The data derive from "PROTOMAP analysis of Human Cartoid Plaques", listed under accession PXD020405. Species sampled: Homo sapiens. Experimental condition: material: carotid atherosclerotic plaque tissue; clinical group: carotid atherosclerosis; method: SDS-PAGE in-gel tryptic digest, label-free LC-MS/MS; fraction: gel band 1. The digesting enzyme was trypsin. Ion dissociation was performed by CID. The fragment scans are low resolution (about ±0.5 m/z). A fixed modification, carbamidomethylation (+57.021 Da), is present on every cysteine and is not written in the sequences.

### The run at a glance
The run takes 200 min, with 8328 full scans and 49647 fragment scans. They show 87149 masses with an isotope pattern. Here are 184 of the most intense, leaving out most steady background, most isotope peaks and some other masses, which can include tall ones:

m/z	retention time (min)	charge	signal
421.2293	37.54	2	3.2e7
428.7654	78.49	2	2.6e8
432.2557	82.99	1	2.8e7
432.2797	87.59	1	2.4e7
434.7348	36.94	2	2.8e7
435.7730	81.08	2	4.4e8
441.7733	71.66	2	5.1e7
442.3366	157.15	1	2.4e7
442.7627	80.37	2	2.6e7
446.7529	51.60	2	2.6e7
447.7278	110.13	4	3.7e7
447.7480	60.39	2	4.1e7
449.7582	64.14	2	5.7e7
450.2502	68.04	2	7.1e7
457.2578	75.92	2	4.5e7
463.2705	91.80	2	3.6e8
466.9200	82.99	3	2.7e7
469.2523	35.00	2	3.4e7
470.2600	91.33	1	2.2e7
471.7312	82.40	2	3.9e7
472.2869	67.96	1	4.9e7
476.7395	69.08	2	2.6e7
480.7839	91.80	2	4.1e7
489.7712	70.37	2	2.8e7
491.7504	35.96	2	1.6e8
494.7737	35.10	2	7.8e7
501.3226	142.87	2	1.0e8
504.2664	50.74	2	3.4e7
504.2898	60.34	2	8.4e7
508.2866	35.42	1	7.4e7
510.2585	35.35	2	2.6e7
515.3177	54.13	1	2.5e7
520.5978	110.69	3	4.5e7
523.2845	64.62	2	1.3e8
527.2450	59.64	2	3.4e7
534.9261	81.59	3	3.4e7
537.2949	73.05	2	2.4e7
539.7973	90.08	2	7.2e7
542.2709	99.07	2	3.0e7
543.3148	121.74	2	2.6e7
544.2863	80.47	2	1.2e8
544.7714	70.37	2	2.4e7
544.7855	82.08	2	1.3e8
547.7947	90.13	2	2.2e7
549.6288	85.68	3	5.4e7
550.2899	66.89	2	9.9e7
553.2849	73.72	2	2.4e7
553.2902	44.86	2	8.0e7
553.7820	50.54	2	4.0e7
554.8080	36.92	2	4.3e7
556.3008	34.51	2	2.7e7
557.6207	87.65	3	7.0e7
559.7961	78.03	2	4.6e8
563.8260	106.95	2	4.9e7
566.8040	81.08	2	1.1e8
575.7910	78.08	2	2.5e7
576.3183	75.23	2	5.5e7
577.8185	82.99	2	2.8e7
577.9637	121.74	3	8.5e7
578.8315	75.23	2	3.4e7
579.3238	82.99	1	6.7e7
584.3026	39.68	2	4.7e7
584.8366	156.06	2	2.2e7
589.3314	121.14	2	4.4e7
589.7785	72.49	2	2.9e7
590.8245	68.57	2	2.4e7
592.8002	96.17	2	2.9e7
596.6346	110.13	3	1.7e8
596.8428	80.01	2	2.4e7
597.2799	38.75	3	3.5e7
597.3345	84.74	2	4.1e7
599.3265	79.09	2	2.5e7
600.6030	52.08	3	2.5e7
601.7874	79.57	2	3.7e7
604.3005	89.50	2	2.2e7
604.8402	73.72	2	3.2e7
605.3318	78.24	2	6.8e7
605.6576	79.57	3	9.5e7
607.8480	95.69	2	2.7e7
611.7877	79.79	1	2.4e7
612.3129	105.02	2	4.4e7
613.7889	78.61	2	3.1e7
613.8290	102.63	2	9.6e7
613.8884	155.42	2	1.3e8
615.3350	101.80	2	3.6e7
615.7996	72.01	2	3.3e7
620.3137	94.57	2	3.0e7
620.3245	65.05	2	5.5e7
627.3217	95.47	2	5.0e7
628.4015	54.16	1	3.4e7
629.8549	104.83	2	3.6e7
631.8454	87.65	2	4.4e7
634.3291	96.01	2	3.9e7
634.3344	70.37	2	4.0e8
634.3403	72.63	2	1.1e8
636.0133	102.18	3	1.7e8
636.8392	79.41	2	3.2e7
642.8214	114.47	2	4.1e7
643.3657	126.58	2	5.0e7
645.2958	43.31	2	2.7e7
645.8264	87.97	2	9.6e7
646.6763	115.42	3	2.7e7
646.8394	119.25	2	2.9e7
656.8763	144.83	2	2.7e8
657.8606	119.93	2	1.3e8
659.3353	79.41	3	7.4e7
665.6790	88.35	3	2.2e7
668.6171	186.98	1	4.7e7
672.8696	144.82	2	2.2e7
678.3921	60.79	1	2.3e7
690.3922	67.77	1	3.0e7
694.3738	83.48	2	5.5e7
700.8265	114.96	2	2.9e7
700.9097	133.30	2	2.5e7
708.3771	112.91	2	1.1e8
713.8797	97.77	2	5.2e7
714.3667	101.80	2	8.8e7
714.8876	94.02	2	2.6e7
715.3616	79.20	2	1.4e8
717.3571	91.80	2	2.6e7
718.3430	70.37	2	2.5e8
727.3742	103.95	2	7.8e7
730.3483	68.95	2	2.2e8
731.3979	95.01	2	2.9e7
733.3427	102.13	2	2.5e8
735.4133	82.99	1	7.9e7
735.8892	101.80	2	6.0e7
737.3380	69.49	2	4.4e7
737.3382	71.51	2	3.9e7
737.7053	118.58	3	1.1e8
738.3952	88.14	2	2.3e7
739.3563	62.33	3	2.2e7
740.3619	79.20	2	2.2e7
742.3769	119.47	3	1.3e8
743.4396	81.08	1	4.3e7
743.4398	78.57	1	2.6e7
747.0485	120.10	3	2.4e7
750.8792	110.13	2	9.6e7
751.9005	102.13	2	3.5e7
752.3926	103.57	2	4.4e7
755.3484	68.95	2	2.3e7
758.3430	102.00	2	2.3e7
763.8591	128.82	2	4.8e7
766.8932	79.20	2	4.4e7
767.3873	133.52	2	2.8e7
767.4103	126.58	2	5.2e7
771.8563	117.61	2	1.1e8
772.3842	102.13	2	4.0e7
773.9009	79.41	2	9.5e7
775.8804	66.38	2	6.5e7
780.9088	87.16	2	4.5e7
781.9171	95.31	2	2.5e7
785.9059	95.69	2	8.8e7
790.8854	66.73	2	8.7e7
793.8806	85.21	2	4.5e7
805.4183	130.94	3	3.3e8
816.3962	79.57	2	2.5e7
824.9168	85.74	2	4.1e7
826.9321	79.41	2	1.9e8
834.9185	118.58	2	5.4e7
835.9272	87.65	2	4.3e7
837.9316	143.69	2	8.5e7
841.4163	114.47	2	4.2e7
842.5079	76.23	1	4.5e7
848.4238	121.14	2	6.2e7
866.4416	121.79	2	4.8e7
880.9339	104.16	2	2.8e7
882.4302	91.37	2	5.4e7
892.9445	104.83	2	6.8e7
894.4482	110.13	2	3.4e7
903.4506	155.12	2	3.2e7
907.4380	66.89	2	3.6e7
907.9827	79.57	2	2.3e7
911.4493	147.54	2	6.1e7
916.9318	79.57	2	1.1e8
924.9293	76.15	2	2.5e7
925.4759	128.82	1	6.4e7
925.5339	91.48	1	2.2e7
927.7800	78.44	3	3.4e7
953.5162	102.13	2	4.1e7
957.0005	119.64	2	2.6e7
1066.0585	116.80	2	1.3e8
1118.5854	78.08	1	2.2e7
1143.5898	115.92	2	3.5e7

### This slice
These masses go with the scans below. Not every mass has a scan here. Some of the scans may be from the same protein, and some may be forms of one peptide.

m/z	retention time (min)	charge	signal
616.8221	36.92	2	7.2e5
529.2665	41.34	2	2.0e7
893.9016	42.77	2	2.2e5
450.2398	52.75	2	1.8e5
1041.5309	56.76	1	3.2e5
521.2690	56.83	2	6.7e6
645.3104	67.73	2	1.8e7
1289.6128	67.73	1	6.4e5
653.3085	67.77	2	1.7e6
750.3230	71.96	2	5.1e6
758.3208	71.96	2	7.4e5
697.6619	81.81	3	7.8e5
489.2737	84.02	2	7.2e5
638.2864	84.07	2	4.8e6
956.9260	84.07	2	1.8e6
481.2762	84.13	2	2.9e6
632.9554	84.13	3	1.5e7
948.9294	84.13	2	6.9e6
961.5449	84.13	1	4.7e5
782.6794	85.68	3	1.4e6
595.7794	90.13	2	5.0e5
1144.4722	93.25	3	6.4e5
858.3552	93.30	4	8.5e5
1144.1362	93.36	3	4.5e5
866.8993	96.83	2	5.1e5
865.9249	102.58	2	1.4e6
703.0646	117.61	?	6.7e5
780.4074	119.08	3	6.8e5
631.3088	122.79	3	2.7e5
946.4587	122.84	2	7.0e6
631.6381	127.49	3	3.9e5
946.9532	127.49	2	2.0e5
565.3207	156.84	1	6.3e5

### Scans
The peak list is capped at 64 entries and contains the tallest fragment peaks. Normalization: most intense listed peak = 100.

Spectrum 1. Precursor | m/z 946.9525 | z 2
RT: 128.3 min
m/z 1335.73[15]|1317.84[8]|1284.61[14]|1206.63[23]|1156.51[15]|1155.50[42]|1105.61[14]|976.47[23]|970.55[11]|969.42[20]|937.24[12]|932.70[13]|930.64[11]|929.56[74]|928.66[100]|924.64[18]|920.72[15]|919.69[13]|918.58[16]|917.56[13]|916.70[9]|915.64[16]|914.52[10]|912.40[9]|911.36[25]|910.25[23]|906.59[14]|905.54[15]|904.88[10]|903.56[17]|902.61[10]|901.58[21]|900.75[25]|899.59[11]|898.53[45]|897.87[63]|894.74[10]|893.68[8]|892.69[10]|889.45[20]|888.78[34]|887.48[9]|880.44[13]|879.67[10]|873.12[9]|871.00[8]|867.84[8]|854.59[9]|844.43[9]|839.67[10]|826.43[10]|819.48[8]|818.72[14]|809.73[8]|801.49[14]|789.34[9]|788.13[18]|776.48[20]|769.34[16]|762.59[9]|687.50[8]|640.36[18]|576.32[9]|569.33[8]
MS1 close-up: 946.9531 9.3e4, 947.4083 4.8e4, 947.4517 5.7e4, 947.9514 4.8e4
Interpreted peaks: 576.32 y5+ | 776.48 y7+ +SL | 905.54 y8+ +E | 976.47 y9+ +A | 1105.61 y10+ +E | 1206.63 y11+ +T | 1335.73 y12+ +Q[+0.9840] | 687.50 b6+ | 887.48 y8-H2O+
Proposed peptide: ELDSLQ[+0.9840]TEAESLDNTVK, very likely
Source protein: Laminin subunit beta-1 (LAMB1, P07942)

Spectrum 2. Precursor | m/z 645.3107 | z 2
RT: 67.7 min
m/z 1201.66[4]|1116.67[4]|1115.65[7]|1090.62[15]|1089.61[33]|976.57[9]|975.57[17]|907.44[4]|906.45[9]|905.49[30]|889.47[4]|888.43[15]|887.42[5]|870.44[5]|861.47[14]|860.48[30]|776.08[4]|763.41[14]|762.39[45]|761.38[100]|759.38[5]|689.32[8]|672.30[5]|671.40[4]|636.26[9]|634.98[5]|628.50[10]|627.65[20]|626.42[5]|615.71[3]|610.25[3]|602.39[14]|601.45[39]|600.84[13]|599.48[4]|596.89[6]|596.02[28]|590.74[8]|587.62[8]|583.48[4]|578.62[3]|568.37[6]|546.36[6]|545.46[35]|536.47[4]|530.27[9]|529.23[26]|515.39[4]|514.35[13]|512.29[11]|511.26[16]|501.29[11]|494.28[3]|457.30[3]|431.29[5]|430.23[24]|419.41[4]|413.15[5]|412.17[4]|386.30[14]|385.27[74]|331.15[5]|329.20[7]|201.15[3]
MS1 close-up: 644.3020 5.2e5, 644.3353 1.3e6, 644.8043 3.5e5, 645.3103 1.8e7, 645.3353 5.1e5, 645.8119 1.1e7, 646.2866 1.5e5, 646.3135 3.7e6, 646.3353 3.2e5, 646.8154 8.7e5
Interpreted peaks: 385.27 y3+ +PLR | 514.35 y4+ +E | 601.45 y5+ +S | 761.38 y6+ +C | 860.48 y7+ +V | 975.57 y8+ +D | 1089.61 y9+ +N | 545.46 y9++ | 596.02 y10++ +T | 201.15 b2+ +VT | 430.23 b4+ +ND | 529.23 b5+ +V | 689.32 b6+ +C | 905.49 b8+ +SE | 1115.65 b10+ +PL | 583.48 y5-H2O+ | 412.17 b4-H2O+ | 413.15 b4-NH3+ | 511.26 b5-H2O+ | 671.40 b6-H2O+ | 672.30 b6-NH3+ | 759.38 b7-NH3+ | 887.42 b8-H2O+ | 888.43 b8-NH3+ | 501.29 a5+ | 636.26 p-H2O++ | 386.30 y3+ 13C | 431.29 b4+ 13C | 515.39 y4+ 13C | 530.27 b5+ 13C | 602.39 y5+ 13C | 762.39 y6+ 13C | 861.47 y7+ 13C | 889.47 b8-NH3+ 13C | 906.45 b8+ 13C | 976.57 y8+ 13C | 1090.62 y9+ 13C | 1116.67 b10+ 13C
Proposed peptide: VTNDVCSEPLR, near certain
Source protein: Latent-transforming growth factor beta-binding protein 2 (LTBP2, Q14767)

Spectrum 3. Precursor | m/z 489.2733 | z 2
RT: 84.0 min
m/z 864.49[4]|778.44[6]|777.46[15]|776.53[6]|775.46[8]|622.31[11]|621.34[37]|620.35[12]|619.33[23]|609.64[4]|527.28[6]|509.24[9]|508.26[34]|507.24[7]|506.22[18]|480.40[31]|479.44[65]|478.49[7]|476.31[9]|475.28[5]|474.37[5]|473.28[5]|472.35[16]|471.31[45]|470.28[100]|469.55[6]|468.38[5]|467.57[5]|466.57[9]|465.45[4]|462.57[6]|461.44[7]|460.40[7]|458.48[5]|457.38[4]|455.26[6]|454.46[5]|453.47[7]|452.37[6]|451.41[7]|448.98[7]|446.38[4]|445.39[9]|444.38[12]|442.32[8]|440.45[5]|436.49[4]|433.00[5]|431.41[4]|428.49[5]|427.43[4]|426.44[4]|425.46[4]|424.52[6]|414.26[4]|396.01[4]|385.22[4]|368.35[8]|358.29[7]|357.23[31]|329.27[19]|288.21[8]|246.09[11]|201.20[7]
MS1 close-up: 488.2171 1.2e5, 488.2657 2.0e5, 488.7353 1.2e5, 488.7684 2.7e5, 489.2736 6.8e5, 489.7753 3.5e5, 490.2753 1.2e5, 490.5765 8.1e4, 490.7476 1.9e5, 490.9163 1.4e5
Interpreted peaks: 508.26 y4+ | 621.34 y5+ +I | 777.46 y7+ +GV | 864.49 y8+ +S | 201.20 b2+ +IS | 357.23 b4+ +GV | 470.28 b5+ +I | 527.28 b6+ +G | 329.27 a4+ | 442.32 a5+ | 775.46 a8+ | 358.29 b4+ 13C | 509.24 y4+ 13C | 622.31 y5+ 13C | 778.44 y7+ 13C
Proposed peptide: ISGVIGP[+15.9949]YR, likely
Source protein: Laminin subunit beta-1 (LAMB1, P07942), if the peptide is right

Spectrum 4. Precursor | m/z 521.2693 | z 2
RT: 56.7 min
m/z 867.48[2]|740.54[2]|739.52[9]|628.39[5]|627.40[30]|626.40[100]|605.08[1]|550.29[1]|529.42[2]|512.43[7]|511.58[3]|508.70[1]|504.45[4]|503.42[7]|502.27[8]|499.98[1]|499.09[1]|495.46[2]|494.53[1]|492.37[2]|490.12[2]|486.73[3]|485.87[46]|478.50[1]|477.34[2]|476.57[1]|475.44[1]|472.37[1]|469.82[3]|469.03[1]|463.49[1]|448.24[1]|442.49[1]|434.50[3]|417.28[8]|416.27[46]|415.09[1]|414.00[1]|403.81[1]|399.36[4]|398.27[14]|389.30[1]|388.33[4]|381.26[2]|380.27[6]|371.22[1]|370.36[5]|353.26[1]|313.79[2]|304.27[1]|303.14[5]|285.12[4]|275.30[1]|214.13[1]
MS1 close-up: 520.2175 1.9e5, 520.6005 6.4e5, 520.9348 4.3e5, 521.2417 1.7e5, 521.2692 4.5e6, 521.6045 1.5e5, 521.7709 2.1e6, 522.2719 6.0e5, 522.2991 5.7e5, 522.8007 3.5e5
Interpreted peaks: 626.40 y6+ | 739.52 y7+ +L | 370.36 y7++ | 303.14 b4+ | 416.27 b5+ +L | 285.12 b4-H2O+ | 398.27 b5-H2O+ | 388.33 a5+ | 399.36 b5-H2O+ 13C | 417.28 b5+ 13C | 627.40 y6+ 13C | 740.54 y7+ 13C
Proposed peptide: SSGALPGPAER, near certain
Source protein: Latent-transforming growth factor beta-binding protein 2 (LTBP2, Q14767)

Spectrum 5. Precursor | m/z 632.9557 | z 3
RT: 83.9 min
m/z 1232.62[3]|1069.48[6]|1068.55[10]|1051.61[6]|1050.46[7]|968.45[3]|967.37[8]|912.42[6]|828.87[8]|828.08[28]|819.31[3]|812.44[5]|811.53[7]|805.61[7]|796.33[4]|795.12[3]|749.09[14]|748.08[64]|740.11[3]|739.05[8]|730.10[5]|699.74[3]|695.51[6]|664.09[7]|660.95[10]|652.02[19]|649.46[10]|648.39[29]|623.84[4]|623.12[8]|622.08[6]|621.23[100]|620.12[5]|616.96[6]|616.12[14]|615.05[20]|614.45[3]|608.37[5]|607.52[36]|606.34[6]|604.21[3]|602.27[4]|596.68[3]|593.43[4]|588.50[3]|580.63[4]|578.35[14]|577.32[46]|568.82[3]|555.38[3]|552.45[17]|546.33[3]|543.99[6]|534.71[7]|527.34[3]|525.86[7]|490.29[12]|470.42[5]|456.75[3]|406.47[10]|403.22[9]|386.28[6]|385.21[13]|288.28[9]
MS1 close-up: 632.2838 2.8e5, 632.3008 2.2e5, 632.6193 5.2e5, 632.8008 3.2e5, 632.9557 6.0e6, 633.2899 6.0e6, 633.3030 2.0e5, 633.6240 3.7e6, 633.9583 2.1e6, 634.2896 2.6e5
Interpreted peaks: 288.28 y2+ +IR | 490.29 y4+ +SD | 577.32 y5+ +S | 648.39 y6+ +A | 811.53 y7+ +Y | 406.47 y7++ | 912.42 y8+ +T | 456.75 y8++ | 664.09 y12++ | 828.08 y15++ +CPA | 552.45 y15+++ | 543.99 b10++ | 660.95 b12++ +YA | 805.61 b15++ +SSD | 1068.55 b10-H2O+ | 652.02 b12-H2O++ | 385.21 b3-H2O+ or y3-H2O+ | 403.22 y3+ or b3+ | 748.08 y14++ or b14++ | 578.35 y5+ 13C | 649.46 y6+ 13C | 1069.48 b10-H2O+ 13C
Proposed peptide: EICPAGHGYTYASSDIR, near certain
Source protein: Latent-transforming growth factor beta-binding protein 2 (LTBP2, Q14767)

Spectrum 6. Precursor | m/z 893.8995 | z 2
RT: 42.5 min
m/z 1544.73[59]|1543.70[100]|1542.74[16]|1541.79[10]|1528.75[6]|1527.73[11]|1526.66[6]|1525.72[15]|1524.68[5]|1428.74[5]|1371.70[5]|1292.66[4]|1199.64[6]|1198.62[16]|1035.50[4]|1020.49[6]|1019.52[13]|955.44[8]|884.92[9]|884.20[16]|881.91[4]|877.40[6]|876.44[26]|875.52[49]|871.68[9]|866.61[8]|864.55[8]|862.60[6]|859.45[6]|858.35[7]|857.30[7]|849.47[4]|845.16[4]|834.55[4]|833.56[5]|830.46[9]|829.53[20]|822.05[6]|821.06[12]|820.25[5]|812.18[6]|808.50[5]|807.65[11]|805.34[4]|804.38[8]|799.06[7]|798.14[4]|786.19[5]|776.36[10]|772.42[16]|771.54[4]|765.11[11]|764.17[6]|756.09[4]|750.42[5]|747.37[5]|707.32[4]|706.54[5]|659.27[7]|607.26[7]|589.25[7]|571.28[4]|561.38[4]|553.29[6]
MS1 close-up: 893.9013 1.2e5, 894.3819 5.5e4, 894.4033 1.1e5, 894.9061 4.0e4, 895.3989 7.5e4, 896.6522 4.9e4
Interpreted peaks: none made
Proposed peptide: no confident match

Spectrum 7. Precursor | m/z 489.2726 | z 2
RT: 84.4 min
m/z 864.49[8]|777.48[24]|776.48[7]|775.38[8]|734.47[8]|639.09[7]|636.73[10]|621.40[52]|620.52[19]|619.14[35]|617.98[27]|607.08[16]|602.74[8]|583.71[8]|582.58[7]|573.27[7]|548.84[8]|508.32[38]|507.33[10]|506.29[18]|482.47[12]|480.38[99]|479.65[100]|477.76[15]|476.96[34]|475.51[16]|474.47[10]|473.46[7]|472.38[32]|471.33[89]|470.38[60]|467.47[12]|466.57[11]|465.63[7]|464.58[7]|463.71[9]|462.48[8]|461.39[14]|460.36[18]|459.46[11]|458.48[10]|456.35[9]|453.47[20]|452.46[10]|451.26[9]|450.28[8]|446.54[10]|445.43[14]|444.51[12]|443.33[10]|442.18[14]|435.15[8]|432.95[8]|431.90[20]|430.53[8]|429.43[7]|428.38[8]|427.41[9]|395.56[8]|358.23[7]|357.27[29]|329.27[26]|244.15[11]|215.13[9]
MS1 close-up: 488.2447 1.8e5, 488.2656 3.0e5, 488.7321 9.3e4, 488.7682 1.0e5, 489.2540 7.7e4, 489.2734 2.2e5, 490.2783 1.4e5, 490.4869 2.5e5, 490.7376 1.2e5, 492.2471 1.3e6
Interpreted peaks: 451.26 y3+ +P[+15.9949]YR | 508.32 y4+ +G | 621.40 y5+ +I | 777.48 y7+ +GV | 864.49 y8+ +S | 357.27 b4+ | 470.38 b5+ +I | 329.27 a4+ | 480.38 p-H2O++ | 358.23 b4+ 13C
Proposed peptide: ISGVIGP[+15.9949]YR, likely
Source protein: Laminin subunit beta-1 (LAMB1, P07942), if the peptide is right

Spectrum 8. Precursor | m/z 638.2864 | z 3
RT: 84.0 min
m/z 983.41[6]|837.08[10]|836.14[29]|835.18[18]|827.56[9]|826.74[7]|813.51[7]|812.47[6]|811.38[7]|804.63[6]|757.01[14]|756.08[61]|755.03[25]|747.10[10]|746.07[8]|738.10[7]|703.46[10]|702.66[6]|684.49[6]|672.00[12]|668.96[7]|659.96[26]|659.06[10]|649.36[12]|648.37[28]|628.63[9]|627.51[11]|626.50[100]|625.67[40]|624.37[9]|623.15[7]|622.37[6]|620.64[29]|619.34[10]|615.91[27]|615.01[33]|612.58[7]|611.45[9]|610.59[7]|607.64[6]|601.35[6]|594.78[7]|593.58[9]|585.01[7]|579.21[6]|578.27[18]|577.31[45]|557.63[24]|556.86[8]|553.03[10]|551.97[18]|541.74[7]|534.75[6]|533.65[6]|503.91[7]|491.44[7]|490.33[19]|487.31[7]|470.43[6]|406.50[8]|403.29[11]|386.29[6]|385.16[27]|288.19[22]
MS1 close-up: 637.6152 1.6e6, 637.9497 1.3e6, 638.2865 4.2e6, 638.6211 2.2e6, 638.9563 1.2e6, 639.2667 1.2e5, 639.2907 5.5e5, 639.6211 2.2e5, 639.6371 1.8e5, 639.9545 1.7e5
Relative to scan 5, this peptide measures about 15.99 Da heavier. Recurring here: that scan's y2+, y4+, y5+, y6+ and y7+. Shifted by that mass, divided by the ion's charge: that scan's b10++ to 551.97, b12++ to 668.96, b15++ to 813.51, y12++ to 672.00, y15++ to 836.14.
Interpreted peaks: 288.19 y2+ +IR | 403.29 y3+ +D | 490.33 y4+ +S | 577.31 y5+ +S | 648.37 y6+ +A | 811.38 y7+ +Y | 672.00 y12++ | 836.14 y15++ +CPA | 551.97 b10++ | 668.96 b12++ +YA | 813.51 b15++ +SSD | 385.16 b3-H2O+ | 983.41 b9-H2O+ | 624.37 b11-H2O++ | 659.96 b12-H2O++ | 703.46 b13-H2O++ | 747.10 b14-H2O++ or y14-H2O++ | 756.08 y14++ or b14++ | 491.44 y4+ 13C | 578.27 y5+ 13C | 649.36 y6+ 13C
Proposed peptide: EICPAGH[+15.9949]GYTYASSDIR, toss-up; alternatively EICP[+15.9949]AGHGYTYASSDIR, long shot
The site of the modification is ambiguous.
Source protein: Latent-transforming growth factor beta-binding protein 2 (LTBP2, Q14767), if the peptide is right

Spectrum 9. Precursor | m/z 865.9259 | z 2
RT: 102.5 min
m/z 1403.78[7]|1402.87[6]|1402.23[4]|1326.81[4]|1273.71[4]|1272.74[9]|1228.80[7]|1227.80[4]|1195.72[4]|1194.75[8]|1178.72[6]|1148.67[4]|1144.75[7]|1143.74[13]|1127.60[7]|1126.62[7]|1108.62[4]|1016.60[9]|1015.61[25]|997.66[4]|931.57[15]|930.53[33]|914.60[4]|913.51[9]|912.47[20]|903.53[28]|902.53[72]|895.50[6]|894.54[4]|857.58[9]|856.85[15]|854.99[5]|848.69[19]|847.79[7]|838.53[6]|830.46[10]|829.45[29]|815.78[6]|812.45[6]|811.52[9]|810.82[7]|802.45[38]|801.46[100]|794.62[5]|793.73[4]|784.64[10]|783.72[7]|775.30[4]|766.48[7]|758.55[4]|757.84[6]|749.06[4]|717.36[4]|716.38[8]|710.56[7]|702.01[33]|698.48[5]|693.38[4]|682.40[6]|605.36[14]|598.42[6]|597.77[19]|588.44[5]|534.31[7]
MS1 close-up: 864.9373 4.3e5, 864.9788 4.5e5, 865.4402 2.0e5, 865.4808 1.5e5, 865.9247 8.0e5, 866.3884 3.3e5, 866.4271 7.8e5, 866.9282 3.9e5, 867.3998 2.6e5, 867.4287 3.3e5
Interpreted peaks: 534.31 y4+ | 605.36 y5+ +A | 801.46 y7+ +PV | 902.53 y8+ +T | 1015.61 y9+ +L | 1143.74 y10+ +Q | 1272.74 y11+ +E | 716.38 b6+ | 829.45 b7+ +L | 930.53 b8+ +T | 1326.81 b12+ | 997.66 y9-H2O+ | 698.48 b6-H2O+ | 811.52 b7-H2O+ | 912.47 b8-H2O+ | 1108.62 b10-H2O+ | 856.85 p-H2O++ | 717.36 b6+ 13C | 802.45 y7+ 13C | 830.46 b7+ 13C | 903.53 y8+ 13C | 931.57 b8+ 13C | 1016.60 y9+ 13C | 1144.75 y10+ 13C | 1273.71 y11+ 13C
Proposed peptide: SELEEQLTPVAEETR, near certain
Source protein: Apolipoprotein E (APOE, P02649)

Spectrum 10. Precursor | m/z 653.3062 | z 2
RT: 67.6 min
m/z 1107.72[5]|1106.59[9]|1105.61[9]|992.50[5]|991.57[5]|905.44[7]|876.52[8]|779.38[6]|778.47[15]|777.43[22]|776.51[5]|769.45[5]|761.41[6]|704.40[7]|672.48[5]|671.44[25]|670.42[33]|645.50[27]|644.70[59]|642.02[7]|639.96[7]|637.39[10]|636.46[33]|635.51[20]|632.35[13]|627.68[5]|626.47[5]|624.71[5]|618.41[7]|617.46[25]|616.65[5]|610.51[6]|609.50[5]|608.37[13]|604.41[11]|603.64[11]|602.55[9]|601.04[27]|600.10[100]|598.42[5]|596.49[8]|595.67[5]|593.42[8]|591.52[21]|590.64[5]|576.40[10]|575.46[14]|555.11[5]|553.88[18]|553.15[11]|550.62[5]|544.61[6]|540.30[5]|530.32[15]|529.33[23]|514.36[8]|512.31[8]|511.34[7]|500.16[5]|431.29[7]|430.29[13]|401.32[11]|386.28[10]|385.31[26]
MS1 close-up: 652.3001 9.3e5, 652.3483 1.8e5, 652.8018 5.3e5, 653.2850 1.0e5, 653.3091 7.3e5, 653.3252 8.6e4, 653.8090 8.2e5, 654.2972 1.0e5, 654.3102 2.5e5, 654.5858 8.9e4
Against scan 2, this peptide measures about 15.99 Da heavier. Shared peaks include scan 2's b4+, b5+ and b8+. Moved by the same mass: that scan's y3+ to 401.32, y4+ to 530.32, y5+ to 617.46, y6+ to 777.43, y7+ to 876.52.
Interpreted peaks: 401.32 y3+ +P[+15.9949]LR | 530.32 y4+ +E | 617.46 y5+ +S | 777.43 y6+ +C | 876.52 y7+ +V | 991.57 y8+ +D | 1105.61 y9+ +N | 430.29 b4+ | 529.33 b5+ +V | 776.51 b7+ +CS | 905.44 b8+ +E | 511.34 b5-H2O+ | 644.70 p-H2O++ | 618.41 y5+ 13C
Proposed peptide: VTNDVCSEP[+15.9949]LR, likely
Source protein: Latent-transforming growth factor beta-binding protein 2 (LTBP2, Q14767), if the peptide is right

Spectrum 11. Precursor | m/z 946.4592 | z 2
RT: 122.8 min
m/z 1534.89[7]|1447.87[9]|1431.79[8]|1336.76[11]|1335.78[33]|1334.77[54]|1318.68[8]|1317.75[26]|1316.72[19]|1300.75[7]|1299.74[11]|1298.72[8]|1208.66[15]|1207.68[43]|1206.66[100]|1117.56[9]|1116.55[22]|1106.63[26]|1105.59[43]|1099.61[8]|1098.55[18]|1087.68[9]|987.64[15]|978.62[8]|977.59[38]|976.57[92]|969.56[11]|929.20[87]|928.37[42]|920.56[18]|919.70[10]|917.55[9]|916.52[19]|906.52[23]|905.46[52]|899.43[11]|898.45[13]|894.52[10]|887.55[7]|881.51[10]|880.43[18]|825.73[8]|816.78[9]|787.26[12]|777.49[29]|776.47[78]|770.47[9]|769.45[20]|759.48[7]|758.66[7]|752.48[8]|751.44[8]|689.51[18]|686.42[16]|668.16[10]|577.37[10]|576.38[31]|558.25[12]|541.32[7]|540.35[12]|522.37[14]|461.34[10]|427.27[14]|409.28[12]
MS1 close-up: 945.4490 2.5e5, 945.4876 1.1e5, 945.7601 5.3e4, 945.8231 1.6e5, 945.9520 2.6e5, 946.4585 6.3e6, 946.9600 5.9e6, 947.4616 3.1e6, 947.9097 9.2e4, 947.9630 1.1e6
Relative to scan 1, this peptide measures about 0.99 Da lighter. The peaks in common include that scan's y5+, y7+, y8+, y9+, y10+ and y11+.
Interpreted peaks: 461.34 y4+ | 576.38 y5+ +D | 689.51 y6+ +L | 776.47 y7+ +S | 905.46 y8+ +E | 976.57 y9+ +A | 1105.59 y10+ +E | 1206.66 y11+ +T | 1334.77 y12+ +Q | 668.16 y12++ | 1447.87 y13+ +L | 1534.89 y14+ +S | 825.73 y15++ +D | 558.25 b5+ | 686.42 b6+ +Q | 916.52 b8+ +TE | 987.64 b9+ +A | 1116.55 b10+ +E | 1316.72 b12+ +SL | 1431.79 b13+ +D | 887.55 y8-H2O+ | 427.27 b4-H2O+ | 540.35 b5-H2O+ | 769.45 b7-H2O+ | 898.45 b8-H2O+ | 969.56 b9-H2O+ | 1098.55 b10-H2O+ | 1298.72 b12-H2O+ | 1299.74 b12-NH3+ | 577.37 y5+ 13C | 777.49 y7+ 13C | 906.52 y8+ 13C | 917.55 b8+ 13C | 977.59 y9+ 13C | 1099.61 b10-H2O+ 13C | 1106.63 y10+ 13C | 1117.56 b10+ 13C | 1207.68 y11+ 13C | 1300.75 b12-NH3+ 13C | 1335.78 y12+ 13C
Proposed peptide: ELDSLQTEAESLDNTVK, near certain
Source protein: Laminin subunit beta-1 (LAMB1, P07942)

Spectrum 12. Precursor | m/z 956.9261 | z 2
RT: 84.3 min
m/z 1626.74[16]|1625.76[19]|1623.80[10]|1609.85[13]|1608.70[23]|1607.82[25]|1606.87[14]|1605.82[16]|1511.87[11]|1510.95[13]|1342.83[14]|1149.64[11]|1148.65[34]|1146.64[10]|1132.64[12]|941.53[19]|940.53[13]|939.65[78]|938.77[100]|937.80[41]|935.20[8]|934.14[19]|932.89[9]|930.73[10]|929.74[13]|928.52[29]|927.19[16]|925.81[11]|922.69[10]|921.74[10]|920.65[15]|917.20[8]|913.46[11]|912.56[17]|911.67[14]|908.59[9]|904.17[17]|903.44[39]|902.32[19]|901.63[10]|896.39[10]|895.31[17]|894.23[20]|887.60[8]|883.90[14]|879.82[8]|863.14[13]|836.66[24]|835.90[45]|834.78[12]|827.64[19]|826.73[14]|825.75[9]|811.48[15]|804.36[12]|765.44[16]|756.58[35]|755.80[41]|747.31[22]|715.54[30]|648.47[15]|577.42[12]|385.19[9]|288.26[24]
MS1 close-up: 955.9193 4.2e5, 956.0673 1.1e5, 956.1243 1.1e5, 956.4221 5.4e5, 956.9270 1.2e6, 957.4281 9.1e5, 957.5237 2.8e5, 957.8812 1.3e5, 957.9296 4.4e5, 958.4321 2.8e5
Interpreted peaks: none made
Proposed peptide: unassigned

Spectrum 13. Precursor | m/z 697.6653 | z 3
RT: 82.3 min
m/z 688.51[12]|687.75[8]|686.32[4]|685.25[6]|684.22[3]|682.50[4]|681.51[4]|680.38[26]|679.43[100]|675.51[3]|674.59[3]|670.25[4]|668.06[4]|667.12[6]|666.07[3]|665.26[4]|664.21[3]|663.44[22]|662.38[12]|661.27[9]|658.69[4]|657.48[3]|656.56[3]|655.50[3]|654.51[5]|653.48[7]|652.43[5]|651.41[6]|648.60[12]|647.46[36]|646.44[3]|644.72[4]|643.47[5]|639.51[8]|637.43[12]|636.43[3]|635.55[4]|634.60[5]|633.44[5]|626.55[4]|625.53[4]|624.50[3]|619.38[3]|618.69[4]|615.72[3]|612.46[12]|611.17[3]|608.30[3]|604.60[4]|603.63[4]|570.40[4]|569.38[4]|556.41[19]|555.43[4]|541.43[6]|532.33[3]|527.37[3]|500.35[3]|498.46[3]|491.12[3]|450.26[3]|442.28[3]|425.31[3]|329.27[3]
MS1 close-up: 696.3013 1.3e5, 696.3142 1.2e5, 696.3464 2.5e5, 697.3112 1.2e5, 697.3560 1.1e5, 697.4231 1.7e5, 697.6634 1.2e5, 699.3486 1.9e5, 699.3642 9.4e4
Interpreted peaks: none made
Proposed peptide: no peptide assigned

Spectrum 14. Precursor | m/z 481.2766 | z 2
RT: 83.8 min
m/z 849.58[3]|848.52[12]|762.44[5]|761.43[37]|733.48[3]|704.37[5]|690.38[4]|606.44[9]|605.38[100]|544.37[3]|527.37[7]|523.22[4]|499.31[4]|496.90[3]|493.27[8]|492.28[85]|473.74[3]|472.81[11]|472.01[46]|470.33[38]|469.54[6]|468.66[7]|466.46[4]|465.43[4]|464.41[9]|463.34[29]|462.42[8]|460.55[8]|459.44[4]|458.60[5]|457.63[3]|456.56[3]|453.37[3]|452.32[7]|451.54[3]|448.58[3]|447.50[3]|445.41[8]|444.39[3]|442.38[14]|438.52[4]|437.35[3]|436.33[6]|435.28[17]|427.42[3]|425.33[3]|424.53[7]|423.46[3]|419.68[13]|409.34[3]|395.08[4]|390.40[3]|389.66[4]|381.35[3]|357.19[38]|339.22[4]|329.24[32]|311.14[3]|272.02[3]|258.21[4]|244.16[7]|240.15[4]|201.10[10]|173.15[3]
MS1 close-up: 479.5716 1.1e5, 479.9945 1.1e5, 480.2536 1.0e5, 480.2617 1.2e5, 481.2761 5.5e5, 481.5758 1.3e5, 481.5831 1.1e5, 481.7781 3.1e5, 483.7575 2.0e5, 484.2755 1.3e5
Interpreted peaks: 435.28 y3+ +PYR | 492.28 y4+ +G | 605.38 y5+ +I | 704.37 y6+ +V | 761.43 y7+ +G | 848.52 y8+ +S | 201.10 b2+ +IS | 258.21 b3+ +G | 357.19 b4+ +V | 470.33 b5+ +I | 527.37 b6+ +G | 240.15 b3-H2O+ | 339.22 b4-H2O+ | 452.32 b5-H2O+ | 173.15 a2+ | 442.38 a5+ | 499.31 a6+ | 472.01 p-H2O++ | 436.33 y3+ 13C | 493.27 y4+ 13C | 762.44 y7+ 13C | 849.58 y8+ 13C
Proposed peptide: ISGVIGPYR, near certain
Source protein: Laminin subunit beta-1 (LAMB1, P07942)

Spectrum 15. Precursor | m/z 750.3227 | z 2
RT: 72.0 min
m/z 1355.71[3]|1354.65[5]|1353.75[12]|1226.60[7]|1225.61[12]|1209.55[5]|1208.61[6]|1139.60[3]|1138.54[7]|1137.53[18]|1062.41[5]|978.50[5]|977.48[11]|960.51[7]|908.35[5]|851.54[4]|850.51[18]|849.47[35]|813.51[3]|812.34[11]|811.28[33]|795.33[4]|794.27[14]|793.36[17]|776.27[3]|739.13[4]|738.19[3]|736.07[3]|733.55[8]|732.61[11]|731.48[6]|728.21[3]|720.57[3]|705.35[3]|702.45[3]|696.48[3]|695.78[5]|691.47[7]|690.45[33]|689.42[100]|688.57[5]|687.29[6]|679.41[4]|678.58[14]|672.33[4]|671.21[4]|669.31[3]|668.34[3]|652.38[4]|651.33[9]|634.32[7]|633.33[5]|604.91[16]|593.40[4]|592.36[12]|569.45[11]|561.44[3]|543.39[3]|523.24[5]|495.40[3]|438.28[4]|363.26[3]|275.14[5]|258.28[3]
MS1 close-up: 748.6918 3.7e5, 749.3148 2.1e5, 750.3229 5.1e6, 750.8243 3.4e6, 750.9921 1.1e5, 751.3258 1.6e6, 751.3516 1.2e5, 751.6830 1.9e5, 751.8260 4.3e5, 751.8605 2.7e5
Interpreted peaks: 438.28 y3+ +YQK | 495.40 y4+ +G | 592.36 y5+ +P | 689.42 y6+ +P | 849.47 y7+ +C | 977.48 y8+ +Q | 1137.53 y9+ +C | 569.45 y9++ | 1208.61 y10+ +A | 604.91 y10++ | 678.58 y11++ +F | 363.26 b4+ | 523.24 b5+ +C | 651.33 b6+ +Q | 811.28 b7+ +C | 908.35 b8+ +P | 1062.41 b10+ +PG | 1225.61 b11+ +Y | 1353.75 b12+ +Q | 258.28 y2-NH3+ | 672.33 y6-NH3+ | 960.51 y8-NH3+ | 633.33 b6-H2O+ | 634.32 b6-NH3+ | 793.36 b7-H2O+ | 593.40 y5+ 13C | 652.38 b6+ 13C | 690.45 y6+ 13C | 812.34 b7+ 13C | 850.51 y7+ 13C | 978.50 y8+ 13C | 1138.54 y9+ 13C | 1209.55 y10+ 13C | 1226.60 b11+ 13C | 1354.65 b12+ 13C
Proposed peptide: GSFACQCPPGYQK, near certain
Source protein: EGF-containing fibulin-like extracellular matrix protein 1 (EFEMP1, Q12805)

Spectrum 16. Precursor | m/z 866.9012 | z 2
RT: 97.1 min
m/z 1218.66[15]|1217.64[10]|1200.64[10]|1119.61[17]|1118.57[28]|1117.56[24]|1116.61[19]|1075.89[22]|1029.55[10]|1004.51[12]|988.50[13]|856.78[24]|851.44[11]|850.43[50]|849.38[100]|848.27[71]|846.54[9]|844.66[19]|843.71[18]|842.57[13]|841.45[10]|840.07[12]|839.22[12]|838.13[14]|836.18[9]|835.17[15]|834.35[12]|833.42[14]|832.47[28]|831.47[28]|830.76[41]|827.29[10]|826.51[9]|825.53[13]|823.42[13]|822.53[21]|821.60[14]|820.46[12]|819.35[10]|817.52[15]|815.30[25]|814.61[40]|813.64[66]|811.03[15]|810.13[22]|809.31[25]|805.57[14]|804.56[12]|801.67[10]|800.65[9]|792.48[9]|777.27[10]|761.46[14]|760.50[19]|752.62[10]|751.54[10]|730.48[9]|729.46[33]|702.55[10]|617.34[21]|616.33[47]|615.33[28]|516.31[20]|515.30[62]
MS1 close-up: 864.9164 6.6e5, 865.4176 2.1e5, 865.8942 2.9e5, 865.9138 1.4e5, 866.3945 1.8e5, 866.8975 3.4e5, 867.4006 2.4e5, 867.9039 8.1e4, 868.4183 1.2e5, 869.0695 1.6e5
Interpreted peaks: 515.30 y4+ | 616.33 y5+ +T | 729.46 y6+ +L | 842.57 y7+ +I | 1118.57 y9+ +P[+15.9949]Y | 615.33 b5+ | 1004.51 b8+ +P[+15.9949]YI | 1117.56 b9+ +L | 1218.66 b10+ +T | 825.53 y7-NH3+ | 516.31 y4+ 13C | 617.34 y5+ 13C | 730.48 y6+ 13C | 826.51 y7-NH3+ 13C | 1119.61 y9+ 13C
Proposed peptide: NPCQDP[+15.9949]YILTPENR, likely
Source protein: EGF-containing fibulin-like extracellular matrix protein 1 (EFEMP1, Q12805), if the peptide is right

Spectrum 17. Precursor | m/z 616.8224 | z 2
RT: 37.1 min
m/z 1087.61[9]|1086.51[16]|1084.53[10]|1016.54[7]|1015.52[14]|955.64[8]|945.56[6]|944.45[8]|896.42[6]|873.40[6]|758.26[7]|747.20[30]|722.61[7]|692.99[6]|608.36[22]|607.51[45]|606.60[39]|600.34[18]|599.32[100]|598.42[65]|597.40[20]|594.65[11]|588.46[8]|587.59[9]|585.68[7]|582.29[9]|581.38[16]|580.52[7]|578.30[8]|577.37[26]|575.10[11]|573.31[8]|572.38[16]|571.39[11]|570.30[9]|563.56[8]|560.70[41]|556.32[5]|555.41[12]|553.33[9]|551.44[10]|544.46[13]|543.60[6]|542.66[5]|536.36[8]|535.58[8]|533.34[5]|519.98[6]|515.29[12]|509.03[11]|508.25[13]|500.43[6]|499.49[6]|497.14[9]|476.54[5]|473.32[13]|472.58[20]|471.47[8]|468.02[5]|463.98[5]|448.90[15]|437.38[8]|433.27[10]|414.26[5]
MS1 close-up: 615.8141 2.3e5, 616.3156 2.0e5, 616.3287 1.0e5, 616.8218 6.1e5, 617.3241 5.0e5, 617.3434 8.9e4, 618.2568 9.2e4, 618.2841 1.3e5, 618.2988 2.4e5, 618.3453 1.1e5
Interpreted peaks: 599.32 y7+ | 873.40 b9+ | 944.45 b10+ +A | 1015.52 b11+ +A | 1086.51 b12+ +A | 414.26 y5-NH3+ | 607.51 p-H2O++ | 600.34 y7+ 13C | 1016.54 b11+ 13C | 1087.61 b12+ 13C
Proposed peptide: RP[+15.9949]GGSYPAAAAAK, toss-up
Source protein: Latent-transforming growth factor beta-binding protein 2 (LTBP2, Q14767), if the peptide is right

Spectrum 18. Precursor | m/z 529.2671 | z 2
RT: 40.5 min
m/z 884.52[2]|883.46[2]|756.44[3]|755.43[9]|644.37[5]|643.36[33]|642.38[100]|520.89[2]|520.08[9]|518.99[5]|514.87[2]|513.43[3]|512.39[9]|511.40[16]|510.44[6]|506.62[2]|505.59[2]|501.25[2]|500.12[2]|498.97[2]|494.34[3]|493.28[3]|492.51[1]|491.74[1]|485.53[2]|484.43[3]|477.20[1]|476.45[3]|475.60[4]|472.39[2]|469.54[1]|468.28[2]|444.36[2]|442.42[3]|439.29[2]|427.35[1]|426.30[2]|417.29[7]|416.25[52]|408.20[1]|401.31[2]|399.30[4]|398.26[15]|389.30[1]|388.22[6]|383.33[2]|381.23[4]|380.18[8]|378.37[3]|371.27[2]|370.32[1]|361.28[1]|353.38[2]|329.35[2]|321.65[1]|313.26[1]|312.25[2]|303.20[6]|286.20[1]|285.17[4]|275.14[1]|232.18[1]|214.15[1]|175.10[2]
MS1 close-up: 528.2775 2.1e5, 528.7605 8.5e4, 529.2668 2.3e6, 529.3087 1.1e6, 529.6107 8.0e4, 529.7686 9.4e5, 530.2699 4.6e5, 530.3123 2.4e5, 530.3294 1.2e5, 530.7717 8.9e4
Compared with scan 4, the neutral mass is about 16.00 Da heavier. Recurring here: that scan's b4+ and b5+. Shifted by that mass, divided by the ion's charge: scan 4's y6+ to 642.38, y7+ to 755.43, y7++ to 378.37.
Interpreted peaks: 472.39 y4+ | 642.38 y6+ +P[+15.9949]G | 755.43 y7+ +L | 378.37 y7++ | 303.20 b4+ | 416.25 b5+ +L | 285.17 b4-H2O+ | 398.26 b5-H2O+ | 388.22 a5+ | 511.40 b6-H2O+ or y5-H2O+ | 520.08 p-H2O++ | 399.30 b5-H2O+ 13C | 417.29 b5+ 13C | 643.36 y6+ 13C | 756.44 y7+ 13C
Proposed peptide: SSGALP[+15.9949]GPAER, likely
Source protein: Latent-transforming growth factor beta-binding protein 2 (LTBP2, Q14767), if the peptide is right

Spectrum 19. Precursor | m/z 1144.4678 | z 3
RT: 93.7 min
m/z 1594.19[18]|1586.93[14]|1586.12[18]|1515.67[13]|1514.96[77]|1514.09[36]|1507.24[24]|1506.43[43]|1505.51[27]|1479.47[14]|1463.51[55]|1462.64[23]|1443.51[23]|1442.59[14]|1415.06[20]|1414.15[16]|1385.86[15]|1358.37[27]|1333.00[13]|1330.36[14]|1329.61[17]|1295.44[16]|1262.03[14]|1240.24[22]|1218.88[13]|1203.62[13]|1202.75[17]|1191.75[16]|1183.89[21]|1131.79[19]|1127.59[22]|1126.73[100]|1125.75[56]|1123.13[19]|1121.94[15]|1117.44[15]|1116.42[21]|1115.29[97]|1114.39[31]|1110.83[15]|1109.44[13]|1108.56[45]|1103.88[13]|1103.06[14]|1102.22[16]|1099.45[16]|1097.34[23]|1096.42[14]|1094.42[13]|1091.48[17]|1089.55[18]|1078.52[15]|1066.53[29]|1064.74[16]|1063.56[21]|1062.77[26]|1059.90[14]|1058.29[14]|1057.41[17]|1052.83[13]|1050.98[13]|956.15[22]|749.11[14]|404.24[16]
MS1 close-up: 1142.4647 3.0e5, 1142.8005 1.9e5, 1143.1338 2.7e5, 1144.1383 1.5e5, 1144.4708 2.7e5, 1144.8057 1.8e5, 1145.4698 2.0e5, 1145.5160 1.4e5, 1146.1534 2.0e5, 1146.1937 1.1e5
Interpreted peaks: 404.24 y3+ +PCK | 1191.75 y9+ | 1066.53 y17++ | 1115.29 y18++ +P | 1183.89 y19++ +H | 1240.24 y20++ +L | 1385.86 y22++ +YQ | 1414.15 y23++ +G | 1462.64 y24++ +P | 1506.43 y25++ +S | 1586.12 y26++ +C | 1514.09 b25++
Proposed peptide: CVCSPGYQLHPSQAYCTDDNECLRDPCK via the M+1 peak, toss-up; alternatively CVCSPGYQ[+0.9840]LHPSQAYCTDDNECLRDPCK, long shot; alternatively CVCSPGYQLHPSQ[+0.9840]AYCTDDNECLRDPCK, long shot
Source protein: Latent-transforming growth factor beta-binding protein 2 (LTBP2, Q14767), if the peptide is right

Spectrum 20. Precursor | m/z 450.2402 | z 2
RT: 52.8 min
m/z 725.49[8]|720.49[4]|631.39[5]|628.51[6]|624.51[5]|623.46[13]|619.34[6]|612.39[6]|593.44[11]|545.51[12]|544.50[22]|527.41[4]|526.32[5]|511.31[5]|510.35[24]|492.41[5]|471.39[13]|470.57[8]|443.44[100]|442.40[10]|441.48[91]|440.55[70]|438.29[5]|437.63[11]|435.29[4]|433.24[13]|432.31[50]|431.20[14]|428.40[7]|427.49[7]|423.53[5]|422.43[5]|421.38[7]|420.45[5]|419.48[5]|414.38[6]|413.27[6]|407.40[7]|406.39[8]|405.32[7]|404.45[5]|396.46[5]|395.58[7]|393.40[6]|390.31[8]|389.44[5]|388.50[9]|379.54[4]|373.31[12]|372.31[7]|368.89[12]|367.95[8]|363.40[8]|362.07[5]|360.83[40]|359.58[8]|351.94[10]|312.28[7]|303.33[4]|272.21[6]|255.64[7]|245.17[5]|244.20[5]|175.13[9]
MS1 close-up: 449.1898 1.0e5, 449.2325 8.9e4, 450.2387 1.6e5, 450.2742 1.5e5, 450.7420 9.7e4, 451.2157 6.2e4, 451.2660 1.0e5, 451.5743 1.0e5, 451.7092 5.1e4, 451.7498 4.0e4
Interpreted peaks: 175.13 y1+ +R | 272.21 y2+ +P | 373.31 y3+ +T | 510.35 y4+ +H | 623.46 y5+ +I | 368.89 y6++ +P[+15.9949] | 390.31 b3+ +YP[+15.9949]I | 628.51 b5+ +HT | 725.49 b6+ +P | 492.41 y4-H2O+ | 372.31 b3-H2O+ | 441.48 p-H2O++ | 511.31 y4+ 13C | 624.51 y5+ 13C
Proposed peptide: YP[+15.9949]IHTPR, likely
Source protein: Aggrecan core protein (ACAN, P16112), if the peptide is right

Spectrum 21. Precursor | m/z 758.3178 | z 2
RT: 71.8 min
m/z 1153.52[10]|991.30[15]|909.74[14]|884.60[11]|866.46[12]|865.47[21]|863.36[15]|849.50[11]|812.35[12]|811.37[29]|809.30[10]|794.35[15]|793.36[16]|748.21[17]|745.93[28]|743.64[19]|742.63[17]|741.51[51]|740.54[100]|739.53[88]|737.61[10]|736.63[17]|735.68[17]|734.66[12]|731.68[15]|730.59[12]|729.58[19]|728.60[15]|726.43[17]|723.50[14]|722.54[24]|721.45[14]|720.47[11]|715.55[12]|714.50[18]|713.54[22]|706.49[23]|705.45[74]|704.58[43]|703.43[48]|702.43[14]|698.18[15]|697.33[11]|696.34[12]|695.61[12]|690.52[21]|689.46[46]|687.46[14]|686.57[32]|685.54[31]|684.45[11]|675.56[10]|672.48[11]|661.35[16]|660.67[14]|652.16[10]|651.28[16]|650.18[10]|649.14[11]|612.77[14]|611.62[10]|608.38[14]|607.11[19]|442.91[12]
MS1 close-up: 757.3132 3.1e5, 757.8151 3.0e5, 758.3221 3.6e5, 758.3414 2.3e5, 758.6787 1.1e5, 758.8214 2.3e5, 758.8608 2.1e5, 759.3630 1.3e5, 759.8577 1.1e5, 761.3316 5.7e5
Relative to scan 15, the neutral mass is about 15.99 Da heavier. Recurring here: scan 15's b6+ and b7+. Moved by the same mass, divided by the ion's charge: that scan's y5+ to 608.38, y6+ to 705.45, y7+ to 865.47, y9+ to 1153.52, y11++ to 686.57.
Interpreted peaks: 608.38 y5+ | 705.45 y6+ +P | 865.47 y7+ +C | 1153.52 y9+ +CQ | 686.57 y11++ +FA | 651.28 b6+ | 811.37 b7+ +C | 793.36 b7-H2O+ | 706.49 y6+ 13C | 812.35 b7+ 13C | 866.46 y7+ 13C
Proposed peptide: GSFACQCPP[+15.9949]GYQK, likely
Source protein: EGF-containing fibulin-like extracellular matrix protein 1 (EFEMP1, Q12805), if the peptide is right

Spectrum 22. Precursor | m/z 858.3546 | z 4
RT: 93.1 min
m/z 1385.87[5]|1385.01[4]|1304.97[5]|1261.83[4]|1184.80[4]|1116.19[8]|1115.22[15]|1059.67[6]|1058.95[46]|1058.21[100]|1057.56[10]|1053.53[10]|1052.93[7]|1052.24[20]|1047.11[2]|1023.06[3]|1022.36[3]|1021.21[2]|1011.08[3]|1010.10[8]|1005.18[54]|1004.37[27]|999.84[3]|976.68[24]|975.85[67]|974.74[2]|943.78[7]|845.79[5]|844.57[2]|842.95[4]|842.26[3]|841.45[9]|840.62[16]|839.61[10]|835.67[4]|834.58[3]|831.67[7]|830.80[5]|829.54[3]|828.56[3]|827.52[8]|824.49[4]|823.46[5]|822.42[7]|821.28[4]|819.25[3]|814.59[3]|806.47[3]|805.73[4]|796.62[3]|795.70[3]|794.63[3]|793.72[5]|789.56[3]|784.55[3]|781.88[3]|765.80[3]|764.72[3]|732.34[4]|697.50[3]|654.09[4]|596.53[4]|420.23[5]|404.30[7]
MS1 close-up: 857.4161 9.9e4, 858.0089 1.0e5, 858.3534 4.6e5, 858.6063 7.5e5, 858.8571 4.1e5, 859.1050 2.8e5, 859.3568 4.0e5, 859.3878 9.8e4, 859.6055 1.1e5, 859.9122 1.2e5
Interpreted peaks: 404.30 y3+ +PCK | 1023.06 y16++ | 1115.22 y18++ +PS | 975.85 y24+++ | 1058.21 y26+++ +CS | 420.23 b3+ +CVC | 1005.18 b17++ | 1010.10 b25+++ | 1057.56 y17-H2O++ | 1052.24 y26-NH3+++ or y26-H2O+++
Proposed peptide: CVCSPGYQLHPSQAYCTDDNECLRDPCK, near certain
Source protein: Latent-transforming growth factor beta-binding protein 2 (LTBP2, Q14767)

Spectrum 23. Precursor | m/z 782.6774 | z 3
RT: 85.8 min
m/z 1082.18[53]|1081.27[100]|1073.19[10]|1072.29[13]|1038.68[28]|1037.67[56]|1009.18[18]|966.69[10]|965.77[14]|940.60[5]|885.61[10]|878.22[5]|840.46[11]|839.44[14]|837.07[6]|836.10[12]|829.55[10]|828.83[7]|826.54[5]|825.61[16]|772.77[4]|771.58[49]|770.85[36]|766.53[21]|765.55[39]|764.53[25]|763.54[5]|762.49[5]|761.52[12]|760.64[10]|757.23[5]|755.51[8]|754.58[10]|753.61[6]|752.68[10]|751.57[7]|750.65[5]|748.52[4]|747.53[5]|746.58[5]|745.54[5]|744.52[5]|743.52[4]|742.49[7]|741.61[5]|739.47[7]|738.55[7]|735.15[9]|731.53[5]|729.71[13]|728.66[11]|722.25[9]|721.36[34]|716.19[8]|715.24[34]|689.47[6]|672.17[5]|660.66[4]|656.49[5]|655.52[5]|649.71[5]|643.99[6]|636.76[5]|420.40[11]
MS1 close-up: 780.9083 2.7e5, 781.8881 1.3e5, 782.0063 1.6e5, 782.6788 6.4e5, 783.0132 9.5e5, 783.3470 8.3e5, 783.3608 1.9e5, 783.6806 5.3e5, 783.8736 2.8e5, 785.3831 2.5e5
Interpreted peaks: none made
Proposed peptide: no peptide assigned

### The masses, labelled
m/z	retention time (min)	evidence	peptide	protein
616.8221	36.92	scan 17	RP[+15.9949]GGSYPAAAAAK (only a guess)	LTBP2, if the peptide is right
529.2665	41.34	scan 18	SSGALP[+15.9949]GPAER (uncertain)	LTBP2, if the peptide is right
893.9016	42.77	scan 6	unknown	-
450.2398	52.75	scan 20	YP[+15.9949]IHTPR (uncertain)	ACAN, if the peptide is right
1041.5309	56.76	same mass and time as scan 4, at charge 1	SSGALPGPAER	LTBP2
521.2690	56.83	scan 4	SSGALPGPAER	LTBP2
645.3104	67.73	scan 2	VTNDVCSEPLR	LTBP2
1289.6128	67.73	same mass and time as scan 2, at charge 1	VTNDVCSEPLR	LTBP2
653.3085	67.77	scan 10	VTNDVCSEP[+15.9949]LR (uncertain)	LTBP2, if the peptide is right
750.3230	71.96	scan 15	GSFACQCPPGYQK	EFEMP1
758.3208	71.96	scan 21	GSFACQCPP[+15.9949]GYQK (uncertain)	EFEMP1, if the peptide is right
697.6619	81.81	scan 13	unknown	-
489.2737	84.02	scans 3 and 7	ISGVIGP[+15.9949]YR (uncertain)	LAMB1, if the peptide is right
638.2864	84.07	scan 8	EICPAGH[+15.9949]GYTYASSDIR (uncertain)	LTBP2, if the peptide is right
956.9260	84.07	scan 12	unknown	-
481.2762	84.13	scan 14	ISGVIGPYR	LAMB1
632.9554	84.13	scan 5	EICPAGHGYTYASSDIR	LTBP2
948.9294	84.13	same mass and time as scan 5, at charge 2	EICPAGHGYTYASSDIR	LTBP2
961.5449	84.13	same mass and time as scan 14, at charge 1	ISGVIGPYR	LAMB1
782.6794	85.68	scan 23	unknown	-
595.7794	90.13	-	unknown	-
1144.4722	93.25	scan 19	CVCSPGYQLHPSQAYCTDDNECLRDPCK via the M+1 peak (uncertain)	LTBP2, if the peptide is right
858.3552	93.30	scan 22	CVCSPGYQLHPSQAYCTDDNECLRDPCK	LTBP2
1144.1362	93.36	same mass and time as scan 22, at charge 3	CVCSPGYQLHPSQAYCTDDNECLRDPCK	LTBP2
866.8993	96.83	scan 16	NPCQDP[+15.9949]YILTPENR (uncertain)	EFEMP1, if the peptide is right
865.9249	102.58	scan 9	SELEEQLTPVAEETR	APOE
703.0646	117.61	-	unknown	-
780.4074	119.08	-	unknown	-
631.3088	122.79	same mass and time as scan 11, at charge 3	ELDSLQTEAESLDNTVK	LAMB1
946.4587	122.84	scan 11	ELDSLQTEAESLDNTVK	LAMB1
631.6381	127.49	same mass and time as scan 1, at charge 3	ELDSLQ[+0.9840]TEAESLDNTVK	LAMB1
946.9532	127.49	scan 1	ELDSLQ[+0.9840]TEAESLDNTVK	LAMB1
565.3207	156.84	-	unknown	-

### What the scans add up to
- Scans 1, 11 and 14: 2 peptides of Laminin subunit beta-1 (LAMB1, P07942). These scans cover residues 1209-1217 and 1284-1300 of its 1786 residues. Scans 3 and 7 may belong here too.
- Scans 2, 4, 5 and 22: 4 peptides of Latent-transforming growth factor beta-binding protein 2 (LTBP2, Q14767). These scans cover residues 722-738, 760-770, 870-897 and 1590-1600 of its 1821 residues. Scans 8, 10, 17, 18 and 19 may belong here too.